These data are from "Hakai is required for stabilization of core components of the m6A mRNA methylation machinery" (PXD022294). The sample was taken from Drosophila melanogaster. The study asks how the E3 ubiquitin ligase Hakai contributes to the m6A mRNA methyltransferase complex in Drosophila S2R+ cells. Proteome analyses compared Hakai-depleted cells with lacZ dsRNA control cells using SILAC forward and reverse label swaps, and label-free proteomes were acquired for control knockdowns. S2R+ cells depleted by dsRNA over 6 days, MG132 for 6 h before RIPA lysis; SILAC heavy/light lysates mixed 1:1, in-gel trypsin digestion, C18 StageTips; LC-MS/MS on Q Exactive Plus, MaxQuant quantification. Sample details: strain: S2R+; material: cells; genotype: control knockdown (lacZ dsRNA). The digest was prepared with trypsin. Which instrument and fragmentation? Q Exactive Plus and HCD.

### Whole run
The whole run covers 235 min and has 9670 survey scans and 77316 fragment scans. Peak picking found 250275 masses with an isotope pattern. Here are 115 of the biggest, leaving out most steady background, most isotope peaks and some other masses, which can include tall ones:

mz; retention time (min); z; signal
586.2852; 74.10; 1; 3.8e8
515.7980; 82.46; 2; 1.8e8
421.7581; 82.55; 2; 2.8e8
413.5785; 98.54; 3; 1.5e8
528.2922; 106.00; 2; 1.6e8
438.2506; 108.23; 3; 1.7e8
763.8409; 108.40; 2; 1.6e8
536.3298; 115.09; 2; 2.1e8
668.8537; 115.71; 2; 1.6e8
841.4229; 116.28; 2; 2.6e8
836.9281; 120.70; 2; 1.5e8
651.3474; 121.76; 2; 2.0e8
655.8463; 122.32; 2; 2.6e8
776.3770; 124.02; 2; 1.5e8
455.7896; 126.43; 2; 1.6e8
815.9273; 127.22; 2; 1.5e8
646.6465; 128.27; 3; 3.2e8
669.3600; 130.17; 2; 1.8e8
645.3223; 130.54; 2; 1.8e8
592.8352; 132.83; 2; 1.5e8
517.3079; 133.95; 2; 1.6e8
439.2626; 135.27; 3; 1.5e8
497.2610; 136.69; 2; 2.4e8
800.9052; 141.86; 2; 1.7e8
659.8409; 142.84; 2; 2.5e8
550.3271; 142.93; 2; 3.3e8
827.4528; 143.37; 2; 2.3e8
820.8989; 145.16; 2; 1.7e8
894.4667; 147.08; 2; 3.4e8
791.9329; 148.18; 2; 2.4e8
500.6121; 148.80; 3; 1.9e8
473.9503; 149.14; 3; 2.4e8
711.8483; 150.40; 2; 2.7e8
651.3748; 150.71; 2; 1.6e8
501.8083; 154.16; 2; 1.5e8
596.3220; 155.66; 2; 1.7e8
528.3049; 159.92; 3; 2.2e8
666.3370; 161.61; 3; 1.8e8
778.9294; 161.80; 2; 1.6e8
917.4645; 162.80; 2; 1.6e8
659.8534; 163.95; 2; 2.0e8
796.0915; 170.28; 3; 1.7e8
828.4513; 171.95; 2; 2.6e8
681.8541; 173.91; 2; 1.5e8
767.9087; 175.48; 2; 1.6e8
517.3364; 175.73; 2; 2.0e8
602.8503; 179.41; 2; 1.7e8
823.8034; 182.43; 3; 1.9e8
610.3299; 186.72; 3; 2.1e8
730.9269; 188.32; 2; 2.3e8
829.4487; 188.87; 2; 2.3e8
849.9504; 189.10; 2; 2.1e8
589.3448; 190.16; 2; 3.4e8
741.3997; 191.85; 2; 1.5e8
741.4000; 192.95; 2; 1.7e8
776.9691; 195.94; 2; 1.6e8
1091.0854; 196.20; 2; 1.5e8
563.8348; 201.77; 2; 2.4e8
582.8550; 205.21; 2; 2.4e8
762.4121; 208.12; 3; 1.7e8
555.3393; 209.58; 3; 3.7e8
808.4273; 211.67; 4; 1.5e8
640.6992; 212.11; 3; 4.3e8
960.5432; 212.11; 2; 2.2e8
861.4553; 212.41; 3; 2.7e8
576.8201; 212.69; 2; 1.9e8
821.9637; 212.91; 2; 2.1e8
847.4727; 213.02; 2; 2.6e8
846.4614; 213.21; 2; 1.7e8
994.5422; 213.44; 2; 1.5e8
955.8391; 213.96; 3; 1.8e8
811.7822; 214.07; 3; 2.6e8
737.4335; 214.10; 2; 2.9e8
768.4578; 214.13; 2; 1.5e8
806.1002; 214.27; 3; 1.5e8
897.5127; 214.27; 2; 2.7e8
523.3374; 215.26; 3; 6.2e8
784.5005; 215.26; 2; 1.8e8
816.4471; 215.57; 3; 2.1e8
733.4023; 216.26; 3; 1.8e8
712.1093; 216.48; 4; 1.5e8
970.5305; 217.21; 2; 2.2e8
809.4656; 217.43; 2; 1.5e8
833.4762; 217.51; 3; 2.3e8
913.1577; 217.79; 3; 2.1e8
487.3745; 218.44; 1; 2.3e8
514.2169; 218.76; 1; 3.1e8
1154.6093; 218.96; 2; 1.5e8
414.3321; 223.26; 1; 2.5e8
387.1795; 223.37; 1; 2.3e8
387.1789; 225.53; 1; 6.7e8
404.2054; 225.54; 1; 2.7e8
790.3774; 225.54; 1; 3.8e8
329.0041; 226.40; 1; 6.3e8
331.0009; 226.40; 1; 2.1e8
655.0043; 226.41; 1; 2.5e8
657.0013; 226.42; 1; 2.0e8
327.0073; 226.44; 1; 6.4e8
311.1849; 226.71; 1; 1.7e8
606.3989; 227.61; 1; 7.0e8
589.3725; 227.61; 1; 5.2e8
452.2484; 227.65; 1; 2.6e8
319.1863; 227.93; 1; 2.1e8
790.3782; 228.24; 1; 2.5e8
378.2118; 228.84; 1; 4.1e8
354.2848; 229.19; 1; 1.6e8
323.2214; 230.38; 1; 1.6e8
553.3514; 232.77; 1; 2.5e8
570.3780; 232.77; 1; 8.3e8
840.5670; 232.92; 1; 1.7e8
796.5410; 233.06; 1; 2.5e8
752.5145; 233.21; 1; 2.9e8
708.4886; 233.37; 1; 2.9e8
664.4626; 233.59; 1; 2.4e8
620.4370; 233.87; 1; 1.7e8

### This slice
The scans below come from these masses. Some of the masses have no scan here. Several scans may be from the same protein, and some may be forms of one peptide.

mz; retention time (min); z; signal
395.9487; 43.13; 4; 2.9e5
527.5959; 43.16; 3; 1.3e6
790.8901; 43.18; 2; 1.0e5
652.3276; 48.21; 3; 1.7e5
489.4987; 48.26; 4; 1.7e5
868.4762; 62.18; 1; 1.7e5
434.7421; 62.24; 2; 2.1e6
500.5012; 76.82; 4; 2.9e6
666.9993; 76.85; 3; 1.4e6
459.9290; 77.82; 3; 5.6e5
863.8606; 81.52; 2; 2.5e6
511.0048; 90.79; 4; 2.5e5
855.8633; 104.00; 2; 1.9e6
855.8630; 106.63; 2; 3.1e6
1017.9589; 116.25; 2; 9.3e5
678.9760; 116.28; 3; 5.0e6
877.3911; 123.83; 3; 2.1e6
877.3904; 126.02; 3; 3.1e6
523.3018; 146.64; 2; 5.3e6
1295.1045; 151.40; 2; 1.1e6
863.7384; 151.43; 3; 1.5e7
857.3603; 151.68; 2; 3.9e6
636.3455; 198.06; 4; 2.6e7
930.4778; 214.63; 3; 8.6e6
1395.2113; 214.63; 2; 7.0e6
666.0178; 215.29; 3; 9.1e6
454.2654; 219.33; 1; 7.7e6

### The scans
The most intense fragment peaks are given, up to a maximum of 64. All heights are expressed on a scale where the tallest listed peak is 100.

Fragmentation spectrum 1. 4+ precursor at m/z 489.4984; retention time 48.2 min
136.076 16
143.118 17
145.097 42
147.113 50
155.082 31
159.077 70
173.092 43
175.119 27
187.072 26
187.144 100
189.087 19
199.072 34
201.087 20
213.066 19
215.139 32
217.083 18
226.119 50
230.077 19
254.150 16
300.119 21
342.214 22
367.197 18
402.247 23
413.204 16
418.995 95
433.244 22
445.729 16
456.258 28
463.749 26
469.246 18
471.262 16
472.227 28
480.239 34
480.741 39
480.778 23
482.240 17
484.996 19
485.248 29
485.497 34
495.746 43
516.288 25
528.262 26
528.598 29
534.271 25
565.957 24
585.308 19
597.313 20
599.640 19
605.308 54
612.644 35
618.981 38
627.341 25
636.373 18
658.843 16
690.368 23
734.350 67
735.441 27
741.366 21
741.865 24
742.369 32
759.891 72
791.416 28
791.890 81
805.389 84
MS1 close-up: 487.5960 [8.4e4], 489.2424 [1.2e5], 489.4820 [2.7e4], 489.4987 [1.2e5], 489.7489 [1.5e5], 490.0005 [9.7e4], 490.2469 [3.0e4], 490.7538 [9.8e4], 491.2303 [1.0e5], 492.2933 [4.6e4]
Annotated peaks:
y1 +K: 147.113
y8++: 495.746
y12++: 741.366
y13++ +T: 791.890
y13+++: 528.262
y14+++ +I: 565.957
y15+++ +T: 599.640
b2 +TG: 159.077
y8-CH4SO++: 463.749
y13-CH4SO++: 759.891
prec-H2O++++: 484.996
prec-H2O++++ M+1: 485.248
prec-H2O++++ M+2: 485.497
y13+++ M+1: 528.598
y12++ M+1: 741.865
y12++ M+2: 742.369
Proposed peptide: TGTITTFKDAHNM[Oxidation]KVM[Oxidation]K (prob. 90%)
Source protein: Eukaryotic translation elongation factor 2 (eEF2, P13060)

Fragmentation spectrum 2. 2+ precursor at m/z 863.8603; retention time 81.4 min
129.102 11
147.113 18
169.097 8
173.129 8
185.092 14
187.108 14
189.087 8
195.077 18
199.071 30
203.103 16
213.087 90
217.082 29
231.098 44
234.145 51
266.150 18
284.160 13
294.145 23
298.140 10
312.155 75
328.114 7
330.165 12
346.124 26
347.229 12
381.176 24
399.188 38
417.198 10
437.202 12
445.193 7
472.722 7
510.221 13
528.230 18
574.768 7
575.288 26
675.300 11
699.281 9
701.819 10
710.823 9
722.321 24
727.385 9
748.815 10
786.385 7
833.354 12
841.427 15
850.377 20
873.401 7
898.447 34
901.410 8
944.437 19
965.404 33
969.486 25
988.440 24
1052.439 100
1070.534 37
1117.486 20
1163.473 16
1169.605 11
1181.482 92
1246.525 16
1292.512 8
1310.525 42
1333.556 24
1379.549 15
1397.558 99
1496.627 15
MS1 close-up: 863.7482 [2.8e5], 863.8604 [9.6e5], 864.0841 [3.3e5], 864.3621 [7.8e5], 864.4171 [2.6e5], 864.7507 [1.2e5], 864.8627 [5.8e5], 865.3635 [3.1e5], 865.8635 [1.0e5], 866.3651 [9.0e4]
Annotated peaks:
y1 +K: 147.113
y2 +S: 234.145
y3 +L: 347.229
y4 +C[Nethylmaleimide]: 575.288
y5 +M[Oxidation]: 722.321
y6 +Q: 850.377
y7 +D: 965.404
y8 +S: 1052.439
y9 +E: 1181.482
y10 +E: 1310.525
y11 +S: 1397.558
y11++: 699.281
y12 +V: 1496.627
y12++: 748.815
b2 +ET: 231.098
b3 +V: 330.165
b4 +S: 417.198
y1-H2O: 129.102
y6-CH4SO: 786.385
y6-NH3: 833.354
y7-CH4SO: 901.410
y8-CH4SO: 988.440
y9-CH4SO: 1117.486
y9-H2O: 1163.473
y10-CH4SO: 1246.525
y10-H2O: 1292.512
y11-CH4SO: 1333.556
y11-H2O: 1379.549
b2-H2O: 213.087
b3-H2O: 312.155
b4-H2O: 399.188
b5-H2O: 528.230
a2: 203.103
internal-VS-H2O: 169.097
internal-VS: 187.108
internal-SE-CO: 189.087
internal-SE-H2O: 199.071
internal-SE: 217.082
internal-SEE-H2O: 328.114
internal-SEE: 346.124
internal-VSEE: 445.193
Proposed peptide: ETVSEESDQM[Oxidation]C[Nethylmaleimide]LSK (prob. 99%)
Source protein: Eukaryotic translation elongation factor 2 (eEF2, P13060)

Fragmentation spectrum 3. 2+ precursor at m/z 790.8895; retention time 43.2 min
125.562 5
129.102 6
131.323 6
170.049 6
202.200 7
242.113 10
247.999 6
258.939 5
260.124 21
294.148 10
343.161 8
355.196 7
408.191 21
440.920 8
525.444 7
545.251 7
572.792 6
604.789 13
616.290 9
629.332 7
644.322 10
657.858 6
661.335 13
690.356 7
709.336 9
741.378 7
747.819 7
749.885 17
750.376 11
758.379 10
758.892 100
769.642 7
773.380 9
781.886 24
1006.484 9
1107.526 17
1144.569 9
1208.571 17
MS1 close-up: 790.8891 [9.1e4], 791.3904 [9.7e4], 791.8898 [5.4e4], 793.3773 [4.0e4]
Annotated peaks:
y2 +M[Oxidation]K: 294.148
y3 +N: 408.191
y4 +H: 545.251
y5 +A: 616.290
y8 +FKD: 1006.484
y9 +T: 1107.526
y10 +T: 1208.571
y10++: 604.789
y11++ +I: 661.335
b3 +TGT: 260.124
b12++: 644.322
y1-H2O: 129.102
y10-CH4SO: 1144.569
y10-CH4SO++: 572.792
y11-CH4SO++: 629.332
b3-H2O: 242.113
b4-H2O: 355.196
b13-NH3++: 709.336
prec-CH4SO++: 758.892
prec-H2O++: 781.886
Proposed peptide: TGTITTFKDAHNM[Oxidation]K (prob. 99%)
Source protein: Eukaryotic translation elongation factor 2 (eEF2, P13060)

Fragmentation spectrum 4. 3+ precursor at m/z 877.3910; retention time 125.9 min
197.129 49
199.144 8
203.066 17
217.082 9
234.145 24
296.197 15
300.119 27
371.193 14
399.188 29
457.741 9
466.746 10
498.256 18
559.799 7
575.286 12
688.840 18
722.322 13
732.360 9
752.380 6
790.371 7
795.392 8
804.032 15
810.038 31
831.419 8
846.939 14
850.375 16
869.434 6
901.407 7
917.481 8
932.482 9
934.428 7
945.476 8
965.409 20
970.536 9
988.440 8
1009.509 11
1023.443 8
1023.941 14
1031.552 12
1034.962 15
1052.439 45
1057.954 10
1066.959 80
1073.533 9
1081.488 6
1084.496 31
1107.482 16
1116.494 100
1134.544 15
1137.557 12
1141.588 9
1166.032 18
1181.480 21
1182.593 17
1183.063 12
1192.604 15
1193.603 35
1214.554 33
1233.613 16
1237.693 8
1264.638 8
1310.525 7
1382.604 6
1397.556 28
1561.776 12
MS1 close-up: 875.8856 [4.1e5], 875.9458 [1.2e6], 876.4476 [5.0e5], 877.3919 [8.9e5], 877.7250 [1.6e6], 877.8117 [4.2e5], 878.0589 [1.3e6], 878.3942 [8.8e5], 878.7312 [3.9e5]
Compared with scan 2, this peptide measures about 903.45 Da heavier. Shared peaks include scan 2's y4, y5, y6, y7, y8, y9, y10 and y11. Moved by the same mass: scan 2's b2 to 1134.544 (b10 here), b3 to 1233.613 (b11 here).
Annotated peaks:
y2 +SK: 234.145
y4 +C[Nethylmaleimide]L: 575.286
y5 +M[Oxidation]: 722.322
y6 +Q: 850.375
y7 +D: 965.409
y8 +S: 1052.439
y9 +E: 1181.480
y10 +E: 1310.525
y11 +S: 1397.556
y16++: 1023.443
y17++ +S: 1066.959
y18++ +V: 1116.494
y19++ +V: 1166.032
y20++ +P: 1214.554
y20+++: 810.038
b2 +SD: 203.066
b3 +P: 300.119
b4 +V: 399.188
b5 +V: 498.256
b10: 1134.544
b11 +V: 1233.613
y7-CH4SO: 901.407
y8-CH4SO: 988.440
y17-CH4SO++: 1034.962
y17-H2O++: 1057.954
y18-CH4SO++: 1084.496
y18-H2O++: 1107.482
a4: 371.193
internal-PV: 197.129
internal-VV: 199.144
internal-SE: 217.082
internal-PVV: 296.197
y16++ M+1: 1023.941
Proposed peptide: SDPVVSYRETVSEESDQM[Oxidation]C[Nethylmaleimide]LSK (prob. 99%)
Source protein: Eukaryotic translation elongation factor 2 (eEF2, P13060)

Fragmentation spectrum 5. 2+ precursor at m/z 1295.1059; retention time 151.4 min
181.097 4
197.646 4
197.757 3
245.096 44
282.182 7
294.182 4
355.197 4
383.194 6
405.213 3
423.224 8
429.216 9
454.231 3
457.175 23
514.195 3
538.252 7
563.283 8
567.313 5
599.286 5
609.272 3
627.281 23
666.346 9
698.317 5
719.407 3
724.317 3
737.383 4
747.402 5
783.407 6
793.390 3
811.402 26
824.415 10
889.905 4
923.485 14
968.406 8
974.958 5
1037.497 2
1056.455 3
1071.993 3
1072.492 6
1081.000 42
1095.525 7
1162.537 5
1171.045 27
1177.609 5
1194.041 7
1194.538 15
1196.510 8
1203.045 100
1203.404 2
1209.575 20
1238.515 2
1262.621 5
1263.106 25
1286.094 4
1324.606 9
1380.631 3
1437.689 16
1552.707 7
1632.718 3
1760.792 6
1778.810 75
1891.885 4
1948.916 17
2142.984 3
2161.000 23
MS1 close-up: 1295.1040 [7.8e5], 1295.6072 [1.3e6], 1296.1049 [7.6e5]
Annotated peaks:
y2 +FK: 294.182
y3 +E: 423.224
y4 +D: 538.252
y5 +K: 666.346
y6 +A: 737.383
y7 +S: 824.415
y8 +V: 923.485
y10 +GD: 1095.525
y11 +N: 1209.575
y12 +D: 1324.606
y13 +I: 1437.689
y14 +D: 1552.707
y16 +PE: 1778.810
y16++: 889.905
y17 +L: 1891.885
y18 +G: 1948.916
y18++: 974.958
y20 +PD: 2161.000
y20++: 1081.000
y22++ +PM[Oxidation]: 1203.045
b3 +ALP: 282.182
b4 +M[Oxidation]: 429.216
b7 +PDG: 698.317
b8 +L: 811.402
b10 +PE: 1037.497
b13 +DID: 1380.631
y3-H2O: 405.213
y16-H2O: 1760.792
y20-H2O: 2142.984
y20-H2O++: 1071.993
y20-NH3++: 1072.492
y22-CH4SO++: 1171.045
y22-H2O++: 1194.041
y22-NH3++: 1194.538
b8-CH4SO: 747.402
b8-H2O: 793.390
a8: 783.407
prec-CH4SO++: 1263.106
prec-H2O++: 1286.094
internal-PM[Oxidation]: 245.096
internal-PDGL: 383.194
internal-PM[Oxidation]PD: 457.175
internal-PM[Oxidation]PDG: 514.195
internal-PM[Oxidation]PDGL: 627.281
Proposed peptide: ALPM[Oxidation]PDGLPEDIDNGDVSAKDEFK (prob. 99%)
Source protein: Eukaryotic translation elongation factor 2 (eEF2, P13060)

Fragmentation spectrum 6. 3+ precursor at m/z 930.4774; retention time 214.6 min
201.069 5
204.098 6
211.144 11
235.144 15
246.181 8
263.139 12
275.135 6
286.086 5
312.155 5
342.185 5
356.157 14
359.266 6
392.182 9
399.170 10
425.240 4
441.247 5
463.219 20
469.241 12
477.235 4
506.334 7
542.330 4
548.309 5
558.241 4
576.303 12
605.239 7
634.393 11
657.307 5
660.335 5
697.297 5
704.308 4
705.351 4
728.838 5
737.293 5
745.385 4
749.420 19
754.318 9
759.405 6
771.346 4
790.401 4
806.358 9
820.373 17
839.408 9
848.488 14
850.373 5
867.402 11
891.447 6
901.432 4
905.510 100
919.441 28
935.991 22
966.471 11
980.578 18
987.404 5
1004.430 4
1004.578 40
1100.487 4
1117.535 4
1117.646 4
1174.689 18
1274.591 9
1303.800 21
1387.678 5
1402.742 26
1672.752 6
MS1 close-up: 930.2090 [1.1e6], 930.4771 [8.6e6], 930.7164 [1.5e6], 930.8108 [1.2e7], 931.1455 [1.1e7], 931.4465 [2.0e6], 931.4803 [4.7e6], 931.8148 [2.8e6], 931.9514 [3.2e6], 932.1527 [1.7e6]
Annotated peaks:
y2 +VK: 246.181
y3 +L: 359.266
y4 +F: 506.334
y5 +Q: 634.393
y6 +D: 749.420
y7 +V: 848.488
y8 +G: 905.510
y9 +V: 1004.578
y11 +GL: 1174.689
y12 +C[Nethylmaleimide]: 1402.742
y17++: 935.991
b2 +YV: 263.139
b3 +E: 392.182
b4 +A: 463.219
b5 +I: 576.303
b6 +E: 705.351
b7 +D: 820.373
b8 +V: 919.441
b12: 1274.591
b13 +I: 1387.678
b15 +C[Nethylmaleimide]G: 1672.752
b8-H2O: 901.432
a2: 235.144
a5: 548.309
a8: 891.447
internal-C[Nethylmaleimide]G: 286.086
internal-DVP: 312.155
internal-PSGN: 356.157
internal-IC[Nethylmaleimide]G: 399.170
internal-PSGNI: 469.241
internal-PSGNIC[Nethylmaleimide]: 697.297
Proposed peptide: YVEAIEDVPSGNIC[Nethylmaleimide]GLVGVDQFLVK (prob. 99%)
Source protein: Eukaryotic translation elongation factor 2 (eEF2, P13060)
Another precursor seems to contribute: VC[Nethylmaleimide]NYVNWIQQTIAAN (2+), giving y2 204.098, y3 275.135, b4 605.239, b5 704.308, y7 745.385, b7 1004.430

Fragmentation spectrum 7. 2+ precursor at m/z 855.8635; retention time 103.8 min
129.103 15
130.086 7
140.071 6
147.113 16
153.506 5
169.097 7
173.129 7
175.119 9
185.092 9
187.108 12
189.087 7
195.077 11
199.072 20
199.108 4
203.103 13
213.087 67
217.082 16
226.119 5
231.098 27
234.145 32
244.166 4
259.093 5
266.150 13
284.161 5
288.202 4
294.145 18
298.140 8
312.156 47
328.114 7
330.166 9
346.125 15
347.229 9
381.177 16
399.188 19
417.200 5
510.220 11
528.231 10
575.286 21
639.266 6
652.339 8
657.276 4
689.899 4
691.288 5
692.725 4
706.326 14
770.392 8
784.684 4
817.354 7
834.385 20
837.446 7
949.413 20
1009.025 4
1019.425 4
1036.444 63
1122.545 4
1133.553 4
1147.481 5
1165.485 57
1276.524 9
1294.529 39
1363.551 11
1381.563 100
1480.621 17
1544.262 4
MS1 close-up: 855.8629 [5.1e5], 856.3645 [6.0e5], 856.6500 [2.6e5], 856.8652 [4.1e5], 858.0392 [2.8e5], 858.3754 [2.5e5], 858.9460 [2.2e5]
Compared with scan 2, the neutral mass is about 15.99 Da lighter. Shared peaks include scan 2's b2, b3, b4, y1, y2, y3 and y4. Shifted by that mass: that scan's y5 to 706.326, y6 to 834.385, y7 to 949.413, y8 to 1036.444, y9 to 1165.485.
Annotated peaks:
y1 +K: 147.113
y2 +S: 234.145
y3 +L: 347.229
y4 +C[Nethylmaleimide]: 575.286
y5 +M: 706.326
y6 +Q: 834.385
y7 +D: 949.413
y8 +S: 1036.444
y9 +E: 1165.485
y10 +E: 1294.529
y11 +S: 1381.563
y11++: 691.288
y12 +V: 1480.621
b2 +ET: 231.098
b3 +V: 330.166
b4 +S: 417.200
y1-H2O: 129.103
y1-NH3: 130.086
y6-NH3: 817.354
y8-NH3: 1019.425
y9-H2O: 1147.481
y10-H2O: 1276.524
y11-H2O: 1363.551
b2-H2O: 213.087
b3-H2O: 312.156
b4-H2O: 399.188
b5-H2O: 528.231
b6-H2O: 657.276
a2: 203.103
internal-VS-H2O: 169.097
internal-VS: 187.108
internal-SE-CO: 189.087
internal-SE-H2O: 199.072
internal-SE: 217.082
internal-EE: 259.093
internal-SEE-H2O: 328.114
internal-SEE: 346.125
Proposed peptide: ETVSEESDQMC[Nethylmaleimide]LSK (prob. 99%)
Source protein: Eukaryotic translation elongation factor 2 (eEF2, P13060)

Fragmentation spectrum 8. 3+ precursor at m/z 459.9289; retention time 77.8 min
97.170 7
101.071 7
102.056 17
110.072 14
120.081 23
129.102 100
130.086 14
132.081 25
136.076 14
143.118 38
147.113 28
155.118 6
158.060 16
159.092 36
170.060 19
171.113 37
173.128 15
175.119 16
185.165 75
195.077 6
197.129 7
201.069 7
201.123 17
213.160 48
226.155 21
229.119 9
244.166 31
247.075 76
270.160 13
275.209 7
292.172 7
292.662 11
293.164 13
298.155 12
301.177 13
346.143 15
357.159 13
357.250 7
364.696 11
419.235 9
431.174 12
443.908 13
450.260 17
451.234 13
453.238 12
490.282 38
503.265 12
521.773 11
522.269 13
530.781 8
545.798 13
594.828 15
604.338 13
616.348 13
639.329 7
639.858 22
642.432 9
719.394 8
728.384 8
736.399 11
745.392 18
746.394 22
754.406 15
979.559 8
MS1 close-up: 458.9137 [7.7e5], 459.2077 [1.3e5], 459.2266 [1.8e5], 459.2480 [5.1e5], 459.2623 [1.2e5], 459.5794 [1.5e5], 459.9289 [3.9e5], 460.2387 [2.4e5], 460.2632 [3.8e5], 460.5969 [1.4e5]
Annotated peaks:
y1 +K: 147.113
y2 +P: 244.166
y3 +L: 357.250
y7: 754.406
y9 +PK: 979.559
y9++: 490.282
y11++ +VE: 604.338
y12++ +A: 639.858
b2 +VA: 171.113
y1-H2O: 129.102
y1-NH3: 130.086
y2-H2O: 226.155
y7-H2O: 736.399
y10-H2O++: 545.798
a2: 143.118
imm E: 102.056
Proposed peptide: VAVEPKNPADLPK (prob. 99%)
Source protein: Eukaryotic translation elongation factor 2 (eEF2, P13060)

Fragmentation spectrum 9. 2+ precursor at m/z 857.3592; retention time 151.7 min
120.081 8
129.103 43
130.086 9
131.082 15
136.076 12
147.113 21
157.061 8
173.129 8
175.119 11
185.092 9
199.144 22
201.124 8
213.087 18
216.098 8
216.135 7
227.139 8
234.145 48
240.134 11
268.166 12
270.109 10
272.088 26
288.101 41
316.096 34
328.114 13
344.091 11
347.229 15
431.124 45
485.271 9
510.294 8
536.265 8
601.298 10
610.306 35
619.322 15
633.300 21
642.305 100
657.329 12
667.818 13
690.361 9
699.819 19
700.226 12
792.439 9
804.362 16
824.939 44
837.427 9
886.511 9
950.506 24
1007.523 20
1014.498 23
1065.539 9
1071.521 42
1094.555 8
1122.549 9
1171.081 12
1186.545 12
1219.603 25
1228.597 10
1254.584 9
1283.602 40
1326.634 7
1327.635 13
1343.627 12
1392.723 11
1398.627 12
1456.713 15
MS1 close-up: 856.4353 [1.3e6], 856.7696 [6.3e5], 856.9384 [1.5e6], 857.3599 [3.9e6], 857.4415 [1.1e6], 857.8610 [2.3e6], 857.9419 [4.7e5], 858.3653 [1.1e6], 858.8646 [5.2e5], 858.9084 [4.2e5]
Annotated peaks:
y1 +K: 147.113
y2 +S: 234.145
y3 +I: 347.229
y4 +Y: 510.294
y5 +M[Oxidation]: 657.329
y6 +M[Oxidation]: 804.362
y8 +PL: 1014.498
y9 +G: 1071.521
y9++: 536.265
y10 +D: 1186.545
y11 +P: 1283.602
y11++: 642.305
y12 +D: 1398.627
y12++: 699.819
b2 +SC[Nethylmaleimide]: 316.096
b3 +D: 431.124
b6 +PDG: 700.226
y1-H2O: 129.103
y1-NH3: 130.086
y2-H2O: 216.135
y8-CH4SO: 950.506
y9-CH4SO: 1007.523
y10-CH4SO: 1122.549
y11-CH4SO: 1219.603
y11-CH4SO++: 610.306
y11-H2O++: 633.300
y12-CH4SO++: 667.818
a2: 288.101
internal-IS-CO: 173.129
internal-DP-CO: 185.092
internal-IS: 201.124
internal-DP: 213.087
internal-GPL: 268.166
internal-PDG: 270.109
internal-DPD: 328.114
internal-C[Nethylmaleimide]D: 344.091
imm Y: 136.076
Proposed peptide: SC[Nethylmaleimide]DPDGPLM[Oxidation]M[Oxidation]YISK (prob. 99%)
Source protein: Eukaryotic translation elongation factor 2 (eEF2, P13060)

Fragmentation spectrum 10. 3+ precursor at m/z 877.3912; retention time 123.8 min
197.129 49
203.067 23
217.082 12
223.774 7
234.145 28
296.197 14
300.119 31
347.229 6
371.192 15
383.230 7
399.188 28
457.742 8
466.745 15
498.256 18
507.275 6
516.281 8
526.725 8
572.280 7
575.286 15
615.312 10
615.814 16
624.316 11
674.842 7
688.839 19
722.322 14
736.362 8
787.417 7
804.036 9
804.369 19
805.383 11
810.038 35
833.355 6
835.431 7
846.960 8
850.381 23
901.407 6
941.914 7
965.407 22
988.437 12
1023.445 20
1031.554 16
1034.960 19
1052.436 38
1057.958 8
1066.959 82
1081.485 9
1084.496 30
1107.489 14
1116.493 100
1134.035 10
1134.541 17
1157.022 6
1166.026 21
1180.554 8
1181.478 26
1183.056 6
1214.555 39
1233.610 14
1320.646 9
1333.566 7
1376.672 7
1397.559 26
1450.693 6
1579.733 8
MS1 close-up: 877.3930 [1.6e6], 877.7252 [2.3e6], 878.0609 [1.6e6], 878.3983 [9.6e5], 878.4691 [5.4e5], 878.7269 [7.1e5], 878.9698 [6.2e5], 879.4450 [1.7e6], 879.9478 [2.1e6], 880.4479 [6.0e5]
Same precursor as scan 4, but 2 min earlier. Recurring here: scan 4's y9, y11, y16++, y17++, y18++, y19++, y20++ and y20+++.
Annotated peaks:
y2 +SK: 234.145
y3 +L: 347.229
y4 +C[Nethylmaleimide]: 575.286
y5 +M[Oxidation]: 722.322
y6 +Q: 850.381
y7 +D: 965.407
y8 +S: 1052.436
y8++: 526.725
y9 +E: 1181.478
y11 +SE: 1397.559
y15++: 941.914
y16++ +Y: 1023.445
y17++ +S: 1066.959
y18++ +V: 1116.493
y19++ +V: 1166.026
y20++ +P: 1214.555
y20+++: 810.038
b2 +SD: 203.067
b3 +P: 300.119
b4 +V: 399.188
b5 +V: 498.256
b10: 1134.541
b11 +V: 1233.610
b12 +S: 1320.646
y6-NH3: 833.355
y7-CH4SO: 901.407
y8-CH4SO: 988.437
y11-CH4SO: 1333.566
y17-CH4SO++: 1034.960
y17-H2O++: 1057.958
y18-CH4SO++: 1084.496
y18-H2O++: 1107.489
y19-CH4SO++: 1134.035
y19-H2O++: 1157.022
a4: 371.192
internal-PV: 197.129
internal-SE: 217.082
internal-PVV: 296.197
internal-PVVS: 383.230
Proposed peptide: SDPVVSYRETVSEESDQM[Oxidation]C[Nethylmaleimide]LSK (prob. 99%)
Source protein: Eukaryotic translation elongation factor 2 (eEF2, P13060)

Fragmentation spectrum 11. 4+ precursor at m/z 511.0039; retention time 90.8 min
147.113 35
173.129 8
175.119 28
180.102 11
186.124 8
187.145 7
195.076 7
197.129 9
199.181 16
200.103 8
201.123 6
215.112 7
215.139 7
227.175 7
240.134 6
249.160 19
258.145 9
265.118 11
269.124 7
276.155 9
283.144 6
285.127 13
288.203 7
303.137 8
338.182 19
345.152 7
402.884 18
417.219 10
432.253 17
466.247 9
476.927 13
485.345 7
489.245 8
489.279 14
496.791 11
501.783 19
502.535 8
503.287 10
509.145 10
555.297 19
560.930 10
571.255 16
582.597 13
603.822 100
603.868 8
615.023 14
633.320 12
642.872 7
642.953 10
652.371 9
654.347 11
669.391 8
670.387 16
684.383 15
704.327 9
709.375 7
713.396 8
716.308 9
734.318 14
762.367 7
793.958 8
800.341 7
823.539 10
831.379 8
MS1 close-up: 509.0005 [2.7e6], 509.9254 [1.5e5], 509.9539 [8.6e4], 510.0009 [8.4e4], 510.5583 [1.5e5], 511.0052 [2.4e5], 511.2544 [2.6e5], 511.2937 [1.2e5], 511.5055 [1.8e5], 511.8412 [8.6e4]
Annotated peaks:
y1 +K: 147.113
y2 +E: 276.155
y9++: 555.297
y10++ +P: 603.822
y10+++: 402.884
y11++ +T: 654.347
b2 +[Acetyl]-IM[Oxidation]: 303.137
b5 +GPN: 571.255
b6 +Y: 734.318
y2-H2O: 258.145
b2-H2O: 285.127
b6-H2O: 716.308
internal-GPN: 269.124
Proposed peptide: [Acetyl]-IM[Oxidation]GPNYTPGKKEDLYEK (prob. 40%)
Source protein: Eukaryotic translation elongation factor 2 (eEF2, P13060), if the peptide is right

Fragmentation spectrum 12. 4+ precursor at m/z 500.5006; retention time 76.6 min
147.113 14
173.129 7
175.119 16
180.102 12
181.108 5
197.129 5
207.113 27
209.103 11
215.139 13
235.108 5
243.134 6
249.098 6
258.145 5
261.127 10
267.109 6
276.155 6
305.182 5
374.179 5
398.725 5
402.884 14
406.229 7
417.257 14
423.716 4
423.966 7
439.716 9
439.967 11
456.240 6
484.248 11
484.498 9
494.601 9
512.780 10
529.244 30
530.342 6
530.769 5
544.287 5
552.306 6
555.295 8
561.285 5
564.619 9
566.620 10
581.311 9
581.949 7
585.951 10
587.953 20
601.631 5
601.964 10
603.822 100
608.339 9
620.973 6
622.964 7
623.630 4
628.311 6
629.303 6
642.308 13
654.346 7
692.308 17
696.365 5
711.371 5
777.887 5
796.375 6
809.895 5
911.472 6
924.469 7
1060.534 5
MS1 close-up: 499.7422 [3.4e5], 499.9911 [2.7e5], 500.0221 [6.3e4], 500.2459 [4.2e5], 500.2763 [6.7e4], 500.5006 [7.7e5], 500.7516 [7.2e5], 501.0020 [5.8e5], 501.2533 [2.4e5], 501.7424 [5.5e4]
Annotated peaks:
y1 +K: 147.113
y2 +E: 276.155
y4 +LY: 552.306
y6 +ED: 796.375
y7 +K: 924.469
y9++ +GK: 555.295
y10++ +P: 603.822
y10+++: 402.884
y11++ +T: 654.346
y14+++ +PNY: 561.285
y16+++ +M[Oxidation]G: 629.303
b2 +IM[Oxidation]: 261.127
b5 +GPN: 529.244
b6 +Y: 692.308
y2-H2O: 258.145
b2-CH4SO: 197.129
b6-CH4SO: 628.311
prec-CH4SO++++: 484.498
Proposed peptide: IM[Oxidation]GPNYTPGKKEDLYEK (prob. 99%)
Source protein: Eukaryotic translation elongation factor 2 (eEF2, P13060)

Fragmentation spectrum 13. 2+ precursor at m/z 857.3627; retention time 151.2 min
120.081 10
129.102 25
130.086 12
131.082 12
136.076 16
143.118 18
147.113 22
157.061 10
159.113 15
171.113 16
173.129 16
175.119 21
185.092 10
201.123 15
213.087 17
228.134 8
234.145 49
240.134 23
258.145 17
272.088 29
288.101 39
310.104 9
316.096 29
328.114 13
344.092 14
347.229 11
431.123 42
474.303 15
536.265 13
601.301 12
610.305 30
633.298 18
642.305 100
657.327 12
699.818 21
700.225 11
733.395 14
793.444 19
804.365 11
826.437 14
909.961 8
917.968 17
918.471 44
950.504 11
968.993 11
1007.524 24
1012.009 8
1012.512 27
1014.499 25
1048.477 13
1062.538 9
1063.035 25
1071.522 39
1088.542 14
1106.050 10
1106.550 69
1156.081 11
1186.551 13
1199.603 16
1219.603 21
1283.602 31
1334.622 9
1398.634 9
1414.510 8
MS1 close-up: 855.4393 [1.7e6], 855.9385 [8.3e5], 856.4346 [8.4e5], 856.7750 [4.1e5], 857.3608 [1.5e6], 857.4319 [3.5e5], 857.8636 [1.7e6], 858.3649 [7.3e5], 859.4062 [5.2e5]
Same precursor as scan 9 and at about the same time. The peaks in common include that scan's y8, y9, y9++, y10, y11, y11++, y12 and y12++.
Annotated peaks:
y1 +K: 147.113
y2 +S: 234.145
y3 +I: 347.229
y5 +M[Oxidation]Y: 657.327
y6 +M[Oxidation]: 804.365
y8 +PL: 1014.499
y9 +G: 1071.522
y9++: 536.265
y10 +D: 1186.551
y11 +P: 1283.602
y11++: 642.305
y12 +D: 1398.634
y12++: 699.818
b2 +SC[Nethylmaleimide]: 316.096
b3 +D: 431.123
b6 +PDG: 700.225
y1-H2O: 129.102
y1-NH3: 130.086
y8-CH4SO: 950.504
y9-CH4SO: 1007.524
y11-CH4SO: 1219.603
y11-CH4SO++: 610.305
y11-H2O++: 633.298
y12-CH4SO: 1334.622
a2: 288.101
internal-IS-CO: 173.129
internal-DP-CO: 185.092
internal-IS: 201.123
internal-DP: 213.087
internal-DPD: 328.114
internal-C[Nethylmaleimide]D: 344.092
imm Y: 136.076
Proposed peptide: SC[Nethylmaleimide]DPDGPLM[Oxidation]M[Oxidation]YISK (prob. 99%)
Source protein: Eukaryotic translation elongation factor 2 (eEF2, P13060)

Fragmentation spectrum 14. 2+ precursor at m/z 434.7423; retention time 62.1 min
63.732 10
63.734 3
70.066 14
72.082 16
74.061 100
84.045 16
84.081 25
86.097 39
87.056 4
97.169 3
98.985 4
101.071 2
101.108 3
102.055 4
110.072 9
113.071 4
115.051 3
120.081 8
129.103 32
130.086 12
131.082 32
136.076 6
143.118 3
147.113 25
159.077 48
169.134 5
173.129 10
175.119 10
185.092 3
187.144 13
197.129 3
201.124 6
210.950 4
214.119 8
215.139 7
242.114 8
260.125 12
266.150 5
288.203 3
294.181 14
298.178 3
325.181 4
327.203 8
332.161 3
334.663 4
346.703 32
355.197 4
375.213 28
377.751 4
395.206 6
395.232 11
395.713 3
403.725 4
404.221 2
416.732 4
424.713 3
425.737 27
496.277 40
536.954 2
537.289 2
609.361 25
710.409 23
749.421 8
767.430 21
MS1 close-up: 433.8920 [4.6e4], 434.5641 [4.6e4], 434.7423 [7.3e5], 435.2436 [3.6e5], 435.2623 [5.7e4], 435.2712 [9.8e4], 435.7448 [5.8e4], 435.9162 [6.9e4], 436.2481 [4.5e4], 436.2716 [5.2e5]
Relative to scan 3, the neutral mass is about 712.29 Da lighter. Recurring here: scan 3's b3. Moved by the same mass: scan 3's y8 to 294.181 (y2 here), y9 to 395.232 (y3 here), y10 to 496.277 (y4 here).
Annotated peaks:
y1 +K: 147.113
y2 +F: 294.181
y3 +T: 395.232
y4 +T: 496.277
y5 +I: 609.361
y6 +T: 710.409
y7 +G: 767.430
b2 +TG: 159.077
b3 +T: 260.125
y1-H2O: 129.103
y1-NH3: 130.086
y6-H2O++: 346.703
y7-H2O: 749.421
y7-H2O++: 375.213
b3-H2O: 242.114
b4-H2O: 355.197
a1: 74.061
a2: 131.082
prec-H2O++: 425.737
internal-TI-CO: 187.144
internal-TI-H2O: 197.129
internal-TI: 215.139
imm K-NH3: 84.081
imm L/I: 86.097
imm K: 101.108
imm F: 120.081
Proposed peptide: TGTITTFK (prob. 99%)
Source protein: Eukaryotic translation elongation factor 2 (eEF2, P13060)

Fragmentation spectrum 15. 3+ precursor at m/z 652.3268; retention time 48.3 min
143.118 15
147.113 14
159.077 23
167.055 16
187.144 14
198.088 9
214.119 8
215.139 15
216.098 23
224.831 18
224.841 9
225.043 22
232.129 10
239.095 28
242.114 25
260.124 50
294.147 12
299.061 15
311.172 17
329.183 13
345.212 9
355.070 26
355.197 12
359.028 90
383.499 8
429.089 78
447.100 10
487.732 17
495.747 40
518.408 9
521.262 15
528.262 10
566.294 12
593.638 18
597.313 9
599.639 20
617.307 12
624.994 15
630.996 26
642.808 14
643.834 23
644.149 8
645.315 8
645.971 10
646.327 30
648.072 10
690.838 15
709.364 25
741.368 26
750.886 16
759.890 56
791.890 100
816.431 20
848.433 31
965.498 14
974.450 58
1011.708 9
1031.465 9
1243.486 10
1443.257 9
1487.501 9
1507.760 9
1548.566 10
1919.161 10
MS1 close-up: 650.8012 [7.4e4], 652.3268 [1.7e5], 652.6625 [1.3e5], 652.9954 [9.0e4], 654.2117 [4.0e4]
The same neutral mass as scan 1, in a different charge state and at about the same time. The peaks in common include scan 1's b2, y1, y8++, y12++, y13++ and y15+++.
Annotated peaks:
y1 +K: 147.113
y2 +M[Oxidation]: 294.147
y8++: 495.747
y10++ +KD: 617.307
y11++ +F: 690.838
y12++ +T: 741.368
y13++ +T: 791.890
y14++ +I: 848.433
y15+++ +T: 599.639
b2 +TG: 159.077
b3 +T: 260.124
b9: 965.498
y12-CH4SO++: 709.364
y13-CH4SO++: 759.890
y14-CH4SO++: 816.431
b3-H2O: 242.114
b4-H2O: 355.197
a3: 232.129
prec-CH4SO+++: 630.996
prec-H2O+++: 646.327
Proposed peptide: TGTITTFKDAHNM[Oxidation]KVM[Oxidation]K (prob. 99%)
Source protein: Eukaryotic translation elongation factor 2 (eEF2, P13060)

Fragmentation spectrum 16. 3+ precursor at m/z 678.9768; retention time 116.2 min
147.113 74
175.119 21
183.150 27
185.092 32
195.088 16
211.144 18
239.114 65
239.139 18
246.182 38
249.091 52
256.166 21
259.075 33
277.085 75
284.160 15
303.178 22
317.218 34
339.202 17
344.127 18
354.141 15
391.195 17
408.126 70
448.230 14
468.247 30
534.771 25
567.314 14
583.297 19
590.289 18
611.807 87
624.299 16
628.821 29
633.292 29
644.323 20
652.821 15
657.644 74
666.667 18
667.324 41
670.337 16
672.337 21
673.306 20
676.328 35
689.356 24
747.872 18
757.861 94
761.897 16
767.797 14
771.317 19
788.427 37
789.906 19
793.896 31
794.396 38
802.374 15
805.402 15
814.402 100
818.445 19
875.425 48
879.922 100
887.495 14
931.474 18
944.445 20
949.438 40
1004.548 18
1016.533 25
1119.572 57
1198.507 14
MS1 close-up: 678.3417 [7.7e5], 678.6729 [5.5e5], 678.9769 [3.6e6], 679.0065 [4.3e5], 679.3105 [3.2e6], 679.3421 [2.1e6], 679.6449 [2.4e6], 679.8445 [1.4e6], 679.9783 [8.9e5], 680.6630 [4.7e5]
Annotated peaks:
y1 +K: 147.113
y2 +V: 246.182
y3 +A: 317.218
y9: 931.474
y10++ +H: 534.771
y11++ +P: 583.297
y12++ +G: 611.807
y13++ +E: 676.328
y14++ +Y: 757.861
y15++ +L: 814.402
y16++ +M: 879.922
y17++ +E: 944.445
b2 +M[Oxidation]E: 277.085
b3 +M: 408.126
b13++: 767.797
y13-H2O++: 667.324
y15-H2O++: 805.402
b2-H2O: 259.075
b3-CH4SO: 344.127
a2: 249.091
prec-CH4SO+++: 657.644
prec-NH3+++: 673.306
internal-AAI: 256.166
Proposed peptide: M[Oxidation]EMLYEGPHDDEAAIAVK (prob. 99%)
Source protein: Eukaryotic translation elongation factor 2 (eEF2, P13060)

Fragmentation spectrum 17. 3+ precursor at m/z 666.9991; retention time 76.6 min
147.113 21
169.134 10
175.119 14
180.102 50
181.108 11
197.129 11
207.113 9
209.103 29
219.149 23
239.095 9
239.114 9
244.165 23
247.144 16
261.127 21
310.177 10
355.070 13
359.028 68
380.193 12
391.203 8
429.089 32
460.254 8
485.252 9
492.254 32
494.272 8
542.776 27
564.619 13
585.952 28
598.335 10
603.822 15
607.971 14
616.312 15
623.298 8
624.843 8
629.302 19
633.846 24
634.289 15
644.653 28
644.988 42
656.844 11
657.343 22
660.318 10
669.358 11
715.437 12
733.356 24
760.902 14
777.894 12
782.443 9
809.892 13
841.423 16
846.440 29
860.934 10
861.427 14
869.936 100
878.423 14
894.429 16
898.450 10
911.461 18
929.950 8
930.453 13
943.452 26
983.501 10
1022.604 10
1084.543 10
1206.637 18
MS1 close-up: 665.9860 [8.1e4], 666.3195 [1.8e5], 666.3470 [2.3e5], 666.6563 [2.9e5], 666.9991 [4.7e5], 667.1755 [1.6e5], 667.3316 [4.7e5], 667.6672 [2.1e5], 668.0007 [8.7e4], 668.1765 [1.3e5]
The same neutral mass as scan 12, in a different charge state and at about the same time. The peaks in common include scan 12's b2, y1, y10++ and y16+++.
Annotated peaks:
y1 +K: 147.113
y10: 1206.637
y10++: 603.822
y14++: 841.423
y15++ +G: 869.936
y16++ +M[Oxidation]: 943.452
y16+++: 629.302
b2 +IM[Oxidation]: 261.127
y15-H2O++: 860.934
y15-NH3++: 861.427
b2-CH4SO: 197.129
Proposed peptide: IM[Oxidation]GPNYTPGKKEDLYEK (prob. 90%)
Source protein: Eukaryotic translation elongation factor 2 (eEF2, P13060)
Another precursor seems to contribute: VFTHLVNEM[Oxidation]PK (2+), giving y2 244.165, b2 247.144, y3 391.203, b4 485.252, b5 598.335, y5 634.289, y6 733.356, y7 846.440, y8 983.501, y9 1084.543

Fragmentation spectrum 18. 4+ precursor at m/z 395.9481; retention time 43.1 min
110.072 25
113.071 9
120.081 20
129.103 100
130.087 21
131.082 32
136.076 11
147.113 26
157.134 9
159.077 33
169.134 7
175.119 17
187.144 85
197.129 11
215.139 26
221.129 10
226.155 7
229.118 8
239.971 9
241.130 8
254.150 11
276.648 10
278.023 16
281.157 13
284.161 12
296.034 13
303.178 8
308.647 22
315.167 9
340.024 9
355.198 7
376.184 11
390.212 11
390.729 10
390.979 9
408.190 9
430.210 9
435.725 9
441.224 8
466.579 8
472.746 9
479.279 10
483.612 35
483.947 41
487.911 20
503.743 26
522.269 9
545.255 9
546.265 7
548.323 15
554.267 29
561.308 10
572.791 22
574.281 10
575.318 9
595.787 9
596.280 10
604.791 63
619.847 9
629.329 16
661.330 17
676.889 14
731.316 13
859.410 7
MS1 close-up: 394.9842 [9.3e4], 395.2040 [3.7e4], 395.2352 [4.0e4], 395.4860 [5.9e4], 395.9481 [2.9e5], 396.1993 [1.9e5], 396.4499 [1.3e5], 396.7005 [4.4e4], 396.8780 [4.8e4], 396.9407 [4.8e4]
The same neutral mass as scan 3, at another charge and at about the same time. The peaks in common include scan 3's y3, y4, y10++ and y11++.
Annotated peaks:
y1 +K: 147.113
y3 +NM[Oxidation]: 408.190
y4 +H: 545.255
y5++ +A: 308.647
y6 +D: 731.316
y7 +K: 859.410
y7++: 430.210
y8++ +F: 503.743
y9++ +T: 554.267
y10++ +T: 604.791
y11++ +I: 661.330
y11+++: 441.224
b2 +TG: 159.077
y1-H2O: 129.103
y1-NH3: 130.087
y5-CH4SO++: 276.648
y9-CH4SO++: 522.269
y10-CH4SO++: 572.791
y10-H2O++: 595.787
y10-NH3++: 596.280
y11-CH4SO++: 629.329
b4-H2O: 355.198
a2: 131.082
internal-KDA: 315.167
imm H: 110.072
imm F: 120.081
Proposed peptide: TGTITTFKDAHNM[Oxidation]K (prob. 99%)
Source protein: Eukaryotic translation elongation factor 2 (eEF2, P13060)

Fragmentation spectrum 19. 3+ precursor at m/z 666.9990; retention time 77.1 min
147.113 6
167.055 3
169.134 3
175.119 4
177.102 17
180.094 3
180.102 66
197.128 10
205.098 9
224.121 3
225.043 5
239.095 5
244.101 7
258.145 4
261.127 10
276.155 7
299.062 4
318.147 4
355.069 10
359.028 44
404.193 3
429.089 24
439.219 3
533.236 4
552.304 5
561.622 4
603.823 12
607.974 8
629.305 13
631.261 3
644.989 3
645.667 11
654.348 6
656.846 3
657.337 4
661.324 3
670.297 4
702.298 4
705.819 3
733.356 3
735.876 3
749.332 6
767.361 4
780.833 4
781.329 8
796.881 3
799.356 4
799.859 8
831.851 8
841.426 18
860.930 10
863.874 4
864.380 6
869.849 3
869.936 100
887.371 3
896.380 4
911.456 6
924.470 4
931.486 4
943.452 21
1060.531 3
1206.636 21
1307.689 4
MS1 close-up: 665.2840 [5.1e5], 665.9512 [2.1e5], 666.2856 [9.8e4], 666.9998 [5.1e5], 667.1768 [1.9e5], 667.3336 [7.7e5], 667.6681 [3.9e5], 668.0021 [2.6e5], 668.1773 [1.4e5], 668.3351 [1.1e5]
Same precursor as scan 17 and at about the same time. The peaks in common include scan 17's b2, y1, y10, y10++, y14++, y15++, y16++ and y16+++.
Annotated peaks:
y1 +K: 147.113
y2 +E: 276.155
y3 +Y: 439.219
y4 +L: 552.304
y7 +KED: 924.470
y10 +PGK: 1206.636
y10++: 603.823
y11 +T: 1307.689
y11++: 654.348
y12++ +Y: 735.876
y14++ +PN: 841.426
y15++ +G: 869.936
y16++ +M[Oxidation]: 943.452
y16+++: 629.305
b2 +IM[Oxidation]: 261.127
b3 +G: 318.147
y2-H2O: 258.145
y15-H2O++: 860.930
y16-CH4SO++: 911.456
b2-CH4SO: 197.128
prec-CH4SO+++: 645.667
prec-NH3+++: 661.324
Proposed peptide: IM[Oxidation]GPNYTPGKKEDLYEK (prob. 99%)
Source protein: Eukaryotic translation elongation factor 2 (eEF2, P13060)

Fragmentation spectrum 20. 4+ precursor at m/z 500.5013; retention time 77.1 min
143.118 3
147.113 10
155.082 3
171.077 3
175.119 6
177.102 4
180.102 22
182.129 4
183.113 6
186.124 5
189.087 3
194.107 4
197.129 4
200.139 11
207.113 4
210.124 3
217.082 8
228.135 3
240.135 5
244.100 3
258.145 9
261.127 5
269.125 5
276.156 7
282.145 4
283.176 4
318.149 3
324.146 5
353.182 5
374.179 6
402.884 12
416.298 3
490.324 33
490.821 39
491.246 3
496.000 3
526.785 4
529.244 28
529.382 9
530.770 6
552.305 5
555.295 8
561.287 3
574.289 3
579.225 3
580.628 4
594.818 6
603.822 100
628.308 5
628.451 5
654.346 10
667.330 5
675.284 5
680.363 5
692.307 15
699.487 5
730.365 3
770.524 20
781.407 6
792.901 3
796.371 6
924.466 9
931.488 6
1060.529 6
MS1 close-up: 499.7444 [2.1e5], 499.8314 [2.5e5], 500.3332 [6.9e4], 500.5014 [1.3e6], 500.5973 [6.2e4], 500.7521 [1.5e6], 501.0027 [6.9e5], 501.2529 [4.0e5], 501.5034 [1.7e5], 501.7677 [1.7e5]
Same neutral mass as scan 17, in a different charge state and at about the same time. Recurring here: scan 17's b2, y1 and y10++.
Annotated peaks:
y1 +K: 147.113
y2 +E: 276.156
y4 +LY: 552.305
y5 +D: 667.330
y6 +E: 796.371
y7 +K: 924.466
y8++ +K: 526.785
y9++ +G: 555.295
y10++ +P: 603.822
y10+++: 402.884
y11++ +T: 654.346
y13++ +NY: 792.901
y14+++ +P: 561.287
b2 +IM[Oxidation]: 261.127
b3 +G: 318.149
b5 +PN: 529.244
b6 +Y: 692.307
y2-H2O: 258.145
y10-H2O++: 594.818
b2-CH4SO: 197.129
b6-CH4SO: 628.308
b6-NH3: 675.284
prec-H2O++++: 496.000
internal-GP: 155.082
internal-GK: 186.124
internal-GPN: 269.125
internal-PGK: 283.176
Proposed peptide: IM[Oxidation]GPNYTPGKKEDLYEK (prob. 99%)
Source protein: Eukaryotic translation elongation factor 2 (eEF2, P13060)

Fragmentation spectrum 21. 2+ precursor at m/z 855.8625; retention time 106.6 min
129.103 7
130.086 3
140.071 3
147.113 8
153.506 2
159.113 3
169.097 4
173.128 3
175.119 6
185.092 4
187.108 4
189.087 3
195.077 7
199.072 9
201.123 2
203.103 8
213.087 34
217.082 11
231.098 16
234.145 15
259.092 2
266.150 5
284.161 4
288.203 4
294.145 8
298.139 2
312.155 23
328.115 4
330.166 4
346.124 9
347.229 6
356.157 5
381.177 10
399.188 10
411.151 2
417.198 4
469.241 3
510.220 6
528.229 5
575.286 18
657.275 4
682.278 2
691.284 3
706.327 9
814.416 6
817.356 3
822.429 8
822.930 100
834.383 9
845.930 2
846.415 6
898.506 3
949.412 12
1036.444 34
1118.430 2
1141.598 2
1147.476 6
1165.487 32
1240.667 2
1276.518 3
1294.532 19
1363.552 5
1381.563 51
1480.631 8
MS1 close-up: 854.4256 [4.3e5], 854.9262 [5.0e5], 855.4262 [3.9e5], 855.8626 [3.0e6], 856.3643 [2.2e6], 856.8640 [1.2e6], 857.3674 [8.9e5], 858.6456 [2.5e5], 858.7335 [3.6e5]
Same precursor as scan 7, but 3 min later. The peaks in common include scan 7's y6, y7, y8, y9, y10, y11, y11++ and y12.
Annotated peaks:
y1 +K: 147.113
y2 +S: 234.145
y3 +L: 347.229
y4 +C[Nethylmaleimide]: 575.286
y5 +M: 706.327
y6 +Q: 834.383
y7 +D: 949.412
y8 +S: 1036.444
y9 +E: 1165.487
y10 +E: 1294.532
y11 +S: 1381.563
y11++: 691.284
y12 +V: 1480.631
b2 +ET: 231.098
b3 +V: 330.166
b4 +S: 417.198
y1-H2O: 129.103
y1-NH3: 130.086
y6-NH3: 817.356
y9-H2O: 1147.476
y10-H2O: 1276.518
y11-H2O: 1363.552
y11-H2O++: 682.278
b2-H2O: 213.087
b3-H2O: 312.155
b4-H2O: 399.188
b5-H2O: 528.229
b6-H2O: 657.275
b10-H2O: 1118.430
a2: 203.103
internal-VS-CO: 159.113
internal-VS-H2O: 169.097
internal-TV-CO: 173.128
internal-VS: 187.108
internal-SE-CO: 189.087
internal-SE-H2O: 199.072
internal-TV: 201.123
internal-SE: 217.082
internal-EE: 259.092
internal-SEE-H2O: 328.115
internal-SEE: 346.124
Proposed peptide: ETVSEESDQMC[Nethylmaleimide]LSK (prob. 99%)
Source protein: Eukaryotic translation elongation factor 2 (eEF2, P13060)

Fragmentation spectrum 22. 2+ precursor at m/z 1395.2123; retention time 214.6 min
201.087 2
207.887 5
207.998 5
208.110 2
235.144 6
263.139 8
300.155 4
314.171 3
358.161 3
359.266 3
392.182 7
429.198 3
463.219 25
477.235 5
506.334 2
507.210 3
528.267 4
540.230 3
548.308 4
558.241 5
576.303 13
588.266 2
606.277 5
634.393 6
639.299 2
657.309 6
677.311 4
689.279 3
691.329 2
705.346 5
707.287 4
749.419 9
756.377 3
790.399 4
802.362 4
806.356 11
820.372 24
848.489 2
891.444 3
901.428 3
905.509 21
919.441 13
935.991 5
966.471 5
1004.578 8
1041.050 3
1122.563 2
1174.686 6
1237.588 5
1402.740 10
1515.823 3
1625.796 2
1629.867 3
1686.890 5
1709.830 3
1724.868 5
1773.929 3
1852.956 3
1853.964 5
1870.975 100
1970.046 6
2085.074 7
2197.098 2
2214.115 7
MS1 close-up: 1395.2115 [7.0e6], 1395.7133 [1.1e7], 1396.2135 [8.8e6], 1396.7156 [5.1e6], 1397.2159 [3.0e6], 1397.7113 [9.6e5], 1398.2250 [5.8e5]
The same neutral mass as scan 6, in a different charge state and at about the same time. Recurring here: scan 6's y5, y6, y7, y8, y9, y11, y12 and y17++.
Annotated peaks:
y3 +LVK: 359.266
y4 +F: 506.334
y5 +Q: 634.393
y6 +D: 749.419
y7 +V: 848.489
y8 +G: 905.509
y9 +V: 1004.578
y11 +GL: 1174.686
y12 +C[Nethylmaleimide]: 1402.740
y13 +I: 1515.823
y14 +N: 1629.867
y15 +G: 1686.890
y16 +S: 1773.929
y17 +P: 1870.975
y17++: 935.991
y18 +V: 1970.046
y19 +D: 2085.074
y20 +E: 2214.115
b2 +YV: 263.139
b3 +E: 392.182
b4 +A: 463.219
b5 +I: 576.303
b6 +E: 705.346
b7 +D: 820.372
b8 +V: 919.441
y17-H2O: 1852.956
y17-NH3: 1853.964
y20-NH3: 2197.098
b7-H2O: 802.362
b8-H2O: 901.428
a2: 235.144
a5: 548.308
a8: 891.444
internal-EA: 201.087
internal-VEA: 300.155
internal-EAI: 314.171
internal-IED: 358.161
internal-AIED: 429.198
Proposed peptide: YVEAIEDVPSGNIC[Nethylmaleimide]GLVGVDQFLVK (prob. 99%)
Source protein: Eukaryotic translation elongation factor 2 (eEF2, P13060)

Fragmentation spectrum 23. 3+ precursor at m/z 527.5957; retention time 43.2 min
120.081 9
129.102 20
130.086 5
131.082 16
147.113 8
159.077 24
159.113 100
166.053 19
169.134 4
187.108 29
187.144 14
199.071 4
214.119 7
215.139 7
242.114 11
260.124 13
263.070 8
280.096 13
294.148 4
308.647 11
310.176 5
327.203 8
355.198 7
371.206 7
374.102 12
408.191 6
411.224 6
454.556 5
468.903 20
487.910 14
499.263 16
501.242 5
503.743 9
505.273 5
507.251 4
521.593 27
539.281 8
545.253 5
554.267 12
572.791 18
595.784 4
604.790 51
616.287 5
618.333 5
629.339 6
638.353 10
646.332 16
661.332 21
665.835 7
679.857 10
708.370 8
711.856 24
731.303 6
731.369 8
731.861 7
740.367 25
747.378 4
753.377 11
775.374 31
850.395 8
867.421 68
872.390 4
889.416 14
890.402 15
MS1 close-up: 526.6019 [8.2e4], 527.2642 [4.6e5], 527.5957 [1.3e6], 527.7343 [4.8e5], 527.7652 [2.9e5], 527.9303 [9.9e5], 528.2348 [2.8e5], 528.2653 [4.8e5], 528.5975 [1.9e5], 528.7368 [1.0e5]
The same neutral mass as scan 3, in a different charge state and at about the same time. The peaks in common include scan 3's b3, y2, y3, y4, y5, y10++ and y11++.
Annotated peaks:
y1 +K: 147.113
y2 +M[Oxidation]: 294.148
y3 +N: 408.191
y4 +H: 545.253
y5 +A: 616.287
y5++: 308.647
y8++ +FKD: 503.743
y9++ +T: 554.267
y10++ +T: 604.790
y11++ +I: 661.332
y12++ +T: 711.856
y13++ +G: 740.367
b2 +TG: 159.077
b3 +T: 260.124
y1-H2O: 129.102
y1-NH3: 130.086
y10-CH4SO++: 572.791
y10-H2O++: 595.784
y12-CH4SO++: 679.857
y13-CH4SO++: 708.370
y13-NH3++: 731.861
b3-H2O: 242.114
b4-H2O: 355.198
a2: 131.082
prec-H2O+++: 521.593
imm F: 120.081
Proposed peptide: TGTITTFKDAHNM[Oxidation]K (prob. 99%)
Source protein: Eukaryotic translation elongation factor 2 (eEF2, P13060)

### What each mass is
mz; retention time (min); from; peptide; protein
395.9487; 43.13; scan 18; TGTITTFKDAHNM[Oxidation]K; eEF2
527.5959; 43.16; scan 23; TGTITTFKDAHNM[Oxidation]K; eEF2
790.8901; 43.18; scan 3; TGTITTFKDAHNM[Oxidation]K; eEF2
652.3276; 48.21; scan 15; TGTITTFKDAHNM[Oxidation]KVM[Oxidation]K; eEF2
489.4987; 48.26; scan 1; TGTITTFKDAHNM[Oxidation]KVM[Oxidation]K; eEF2
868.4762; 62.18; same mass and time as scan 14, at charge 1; TGTITTFK; eEF2
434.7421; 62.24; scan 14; TGTITTFK; eEF2
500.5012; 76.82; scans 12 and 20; IM[Oxidation]GPNYTPGKKEDLYEK; eEF2
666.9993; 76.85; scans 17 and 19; IM[Oxidation]GPNYTPGKKEDLYEK; eEF2
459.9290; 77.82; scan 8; VAVEPKNPADLPK; eEF2
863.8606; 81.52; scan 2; ETVSEESDQM[Oxidation]C[Nethylmaleimide]LSK; eEF2
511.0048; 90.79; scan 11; [Acetyl]-IM[Oxidation]GPNYTPGKKEDLYEK (only a guess); eEF2, if the peptide is right
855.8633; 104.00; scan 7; ETVSEESDQMC[Nethylmaleimide]LSK; eEF2
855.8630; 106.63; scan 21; ETVSEESDQMC[Nethylmaleimide]LSK; eEF2
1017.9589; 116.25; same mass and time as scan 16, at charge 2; M[Oxidation]EMLYEGPHDDEAAIAVK; eEF2
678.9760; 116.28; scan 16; M[Oxidation]EMLYEGPHDDEAAIAVK; eEF2
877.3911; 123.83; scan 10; SDPVVSYRETVSEESDQM[Oxidation]C[Nethylmaleimide]LSK; eEF2
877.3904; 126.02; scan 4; SDPVVSYRETVSEESDQM[Oxidation]C[Nethylmaleimide]LSK; eEF2
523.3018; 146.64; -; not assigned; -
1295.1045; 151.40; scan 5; ALPM[Oxidation]PDGLPEDIDNGDVSAKDEFK; eEF2
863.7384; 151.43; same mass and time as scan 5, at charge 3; ALPM[Oxidation]PDGLPEDIDNGDVSAKDEFK; eEF2
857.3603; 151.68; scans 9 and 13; SC[Nethylmaleimide]DPDGPLM[Oxidation]M[Oxidation]YISK; eEF2
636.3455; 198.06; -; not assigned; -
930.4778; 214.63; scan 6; YVEAIEDVPSGNIC[Nethylmaleimide]GLVGVDQFLVK; eEF2
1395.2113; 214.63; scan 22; YVEAIEDVPSGNIC[Nethylmaleimide]GLVGVDQFLVK; eEF2
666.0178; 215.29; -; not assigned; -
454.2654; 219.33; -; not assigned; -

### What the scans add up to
- Scans 1, 2, 3, 4, 5, 6, 7, 8, 9, 10, 12, 13, 14, 15, 16, 17, 18, 19, 20, 21, 22 and 23: 11 peptides of Eukaryotic translation elongation factor 2 (eEF2, P13060). These scans cover residues 355-386, 415-431, 443-484, 493-505, 559-580 and 592-615 of its 844 residues. Scan 11 may belong here too.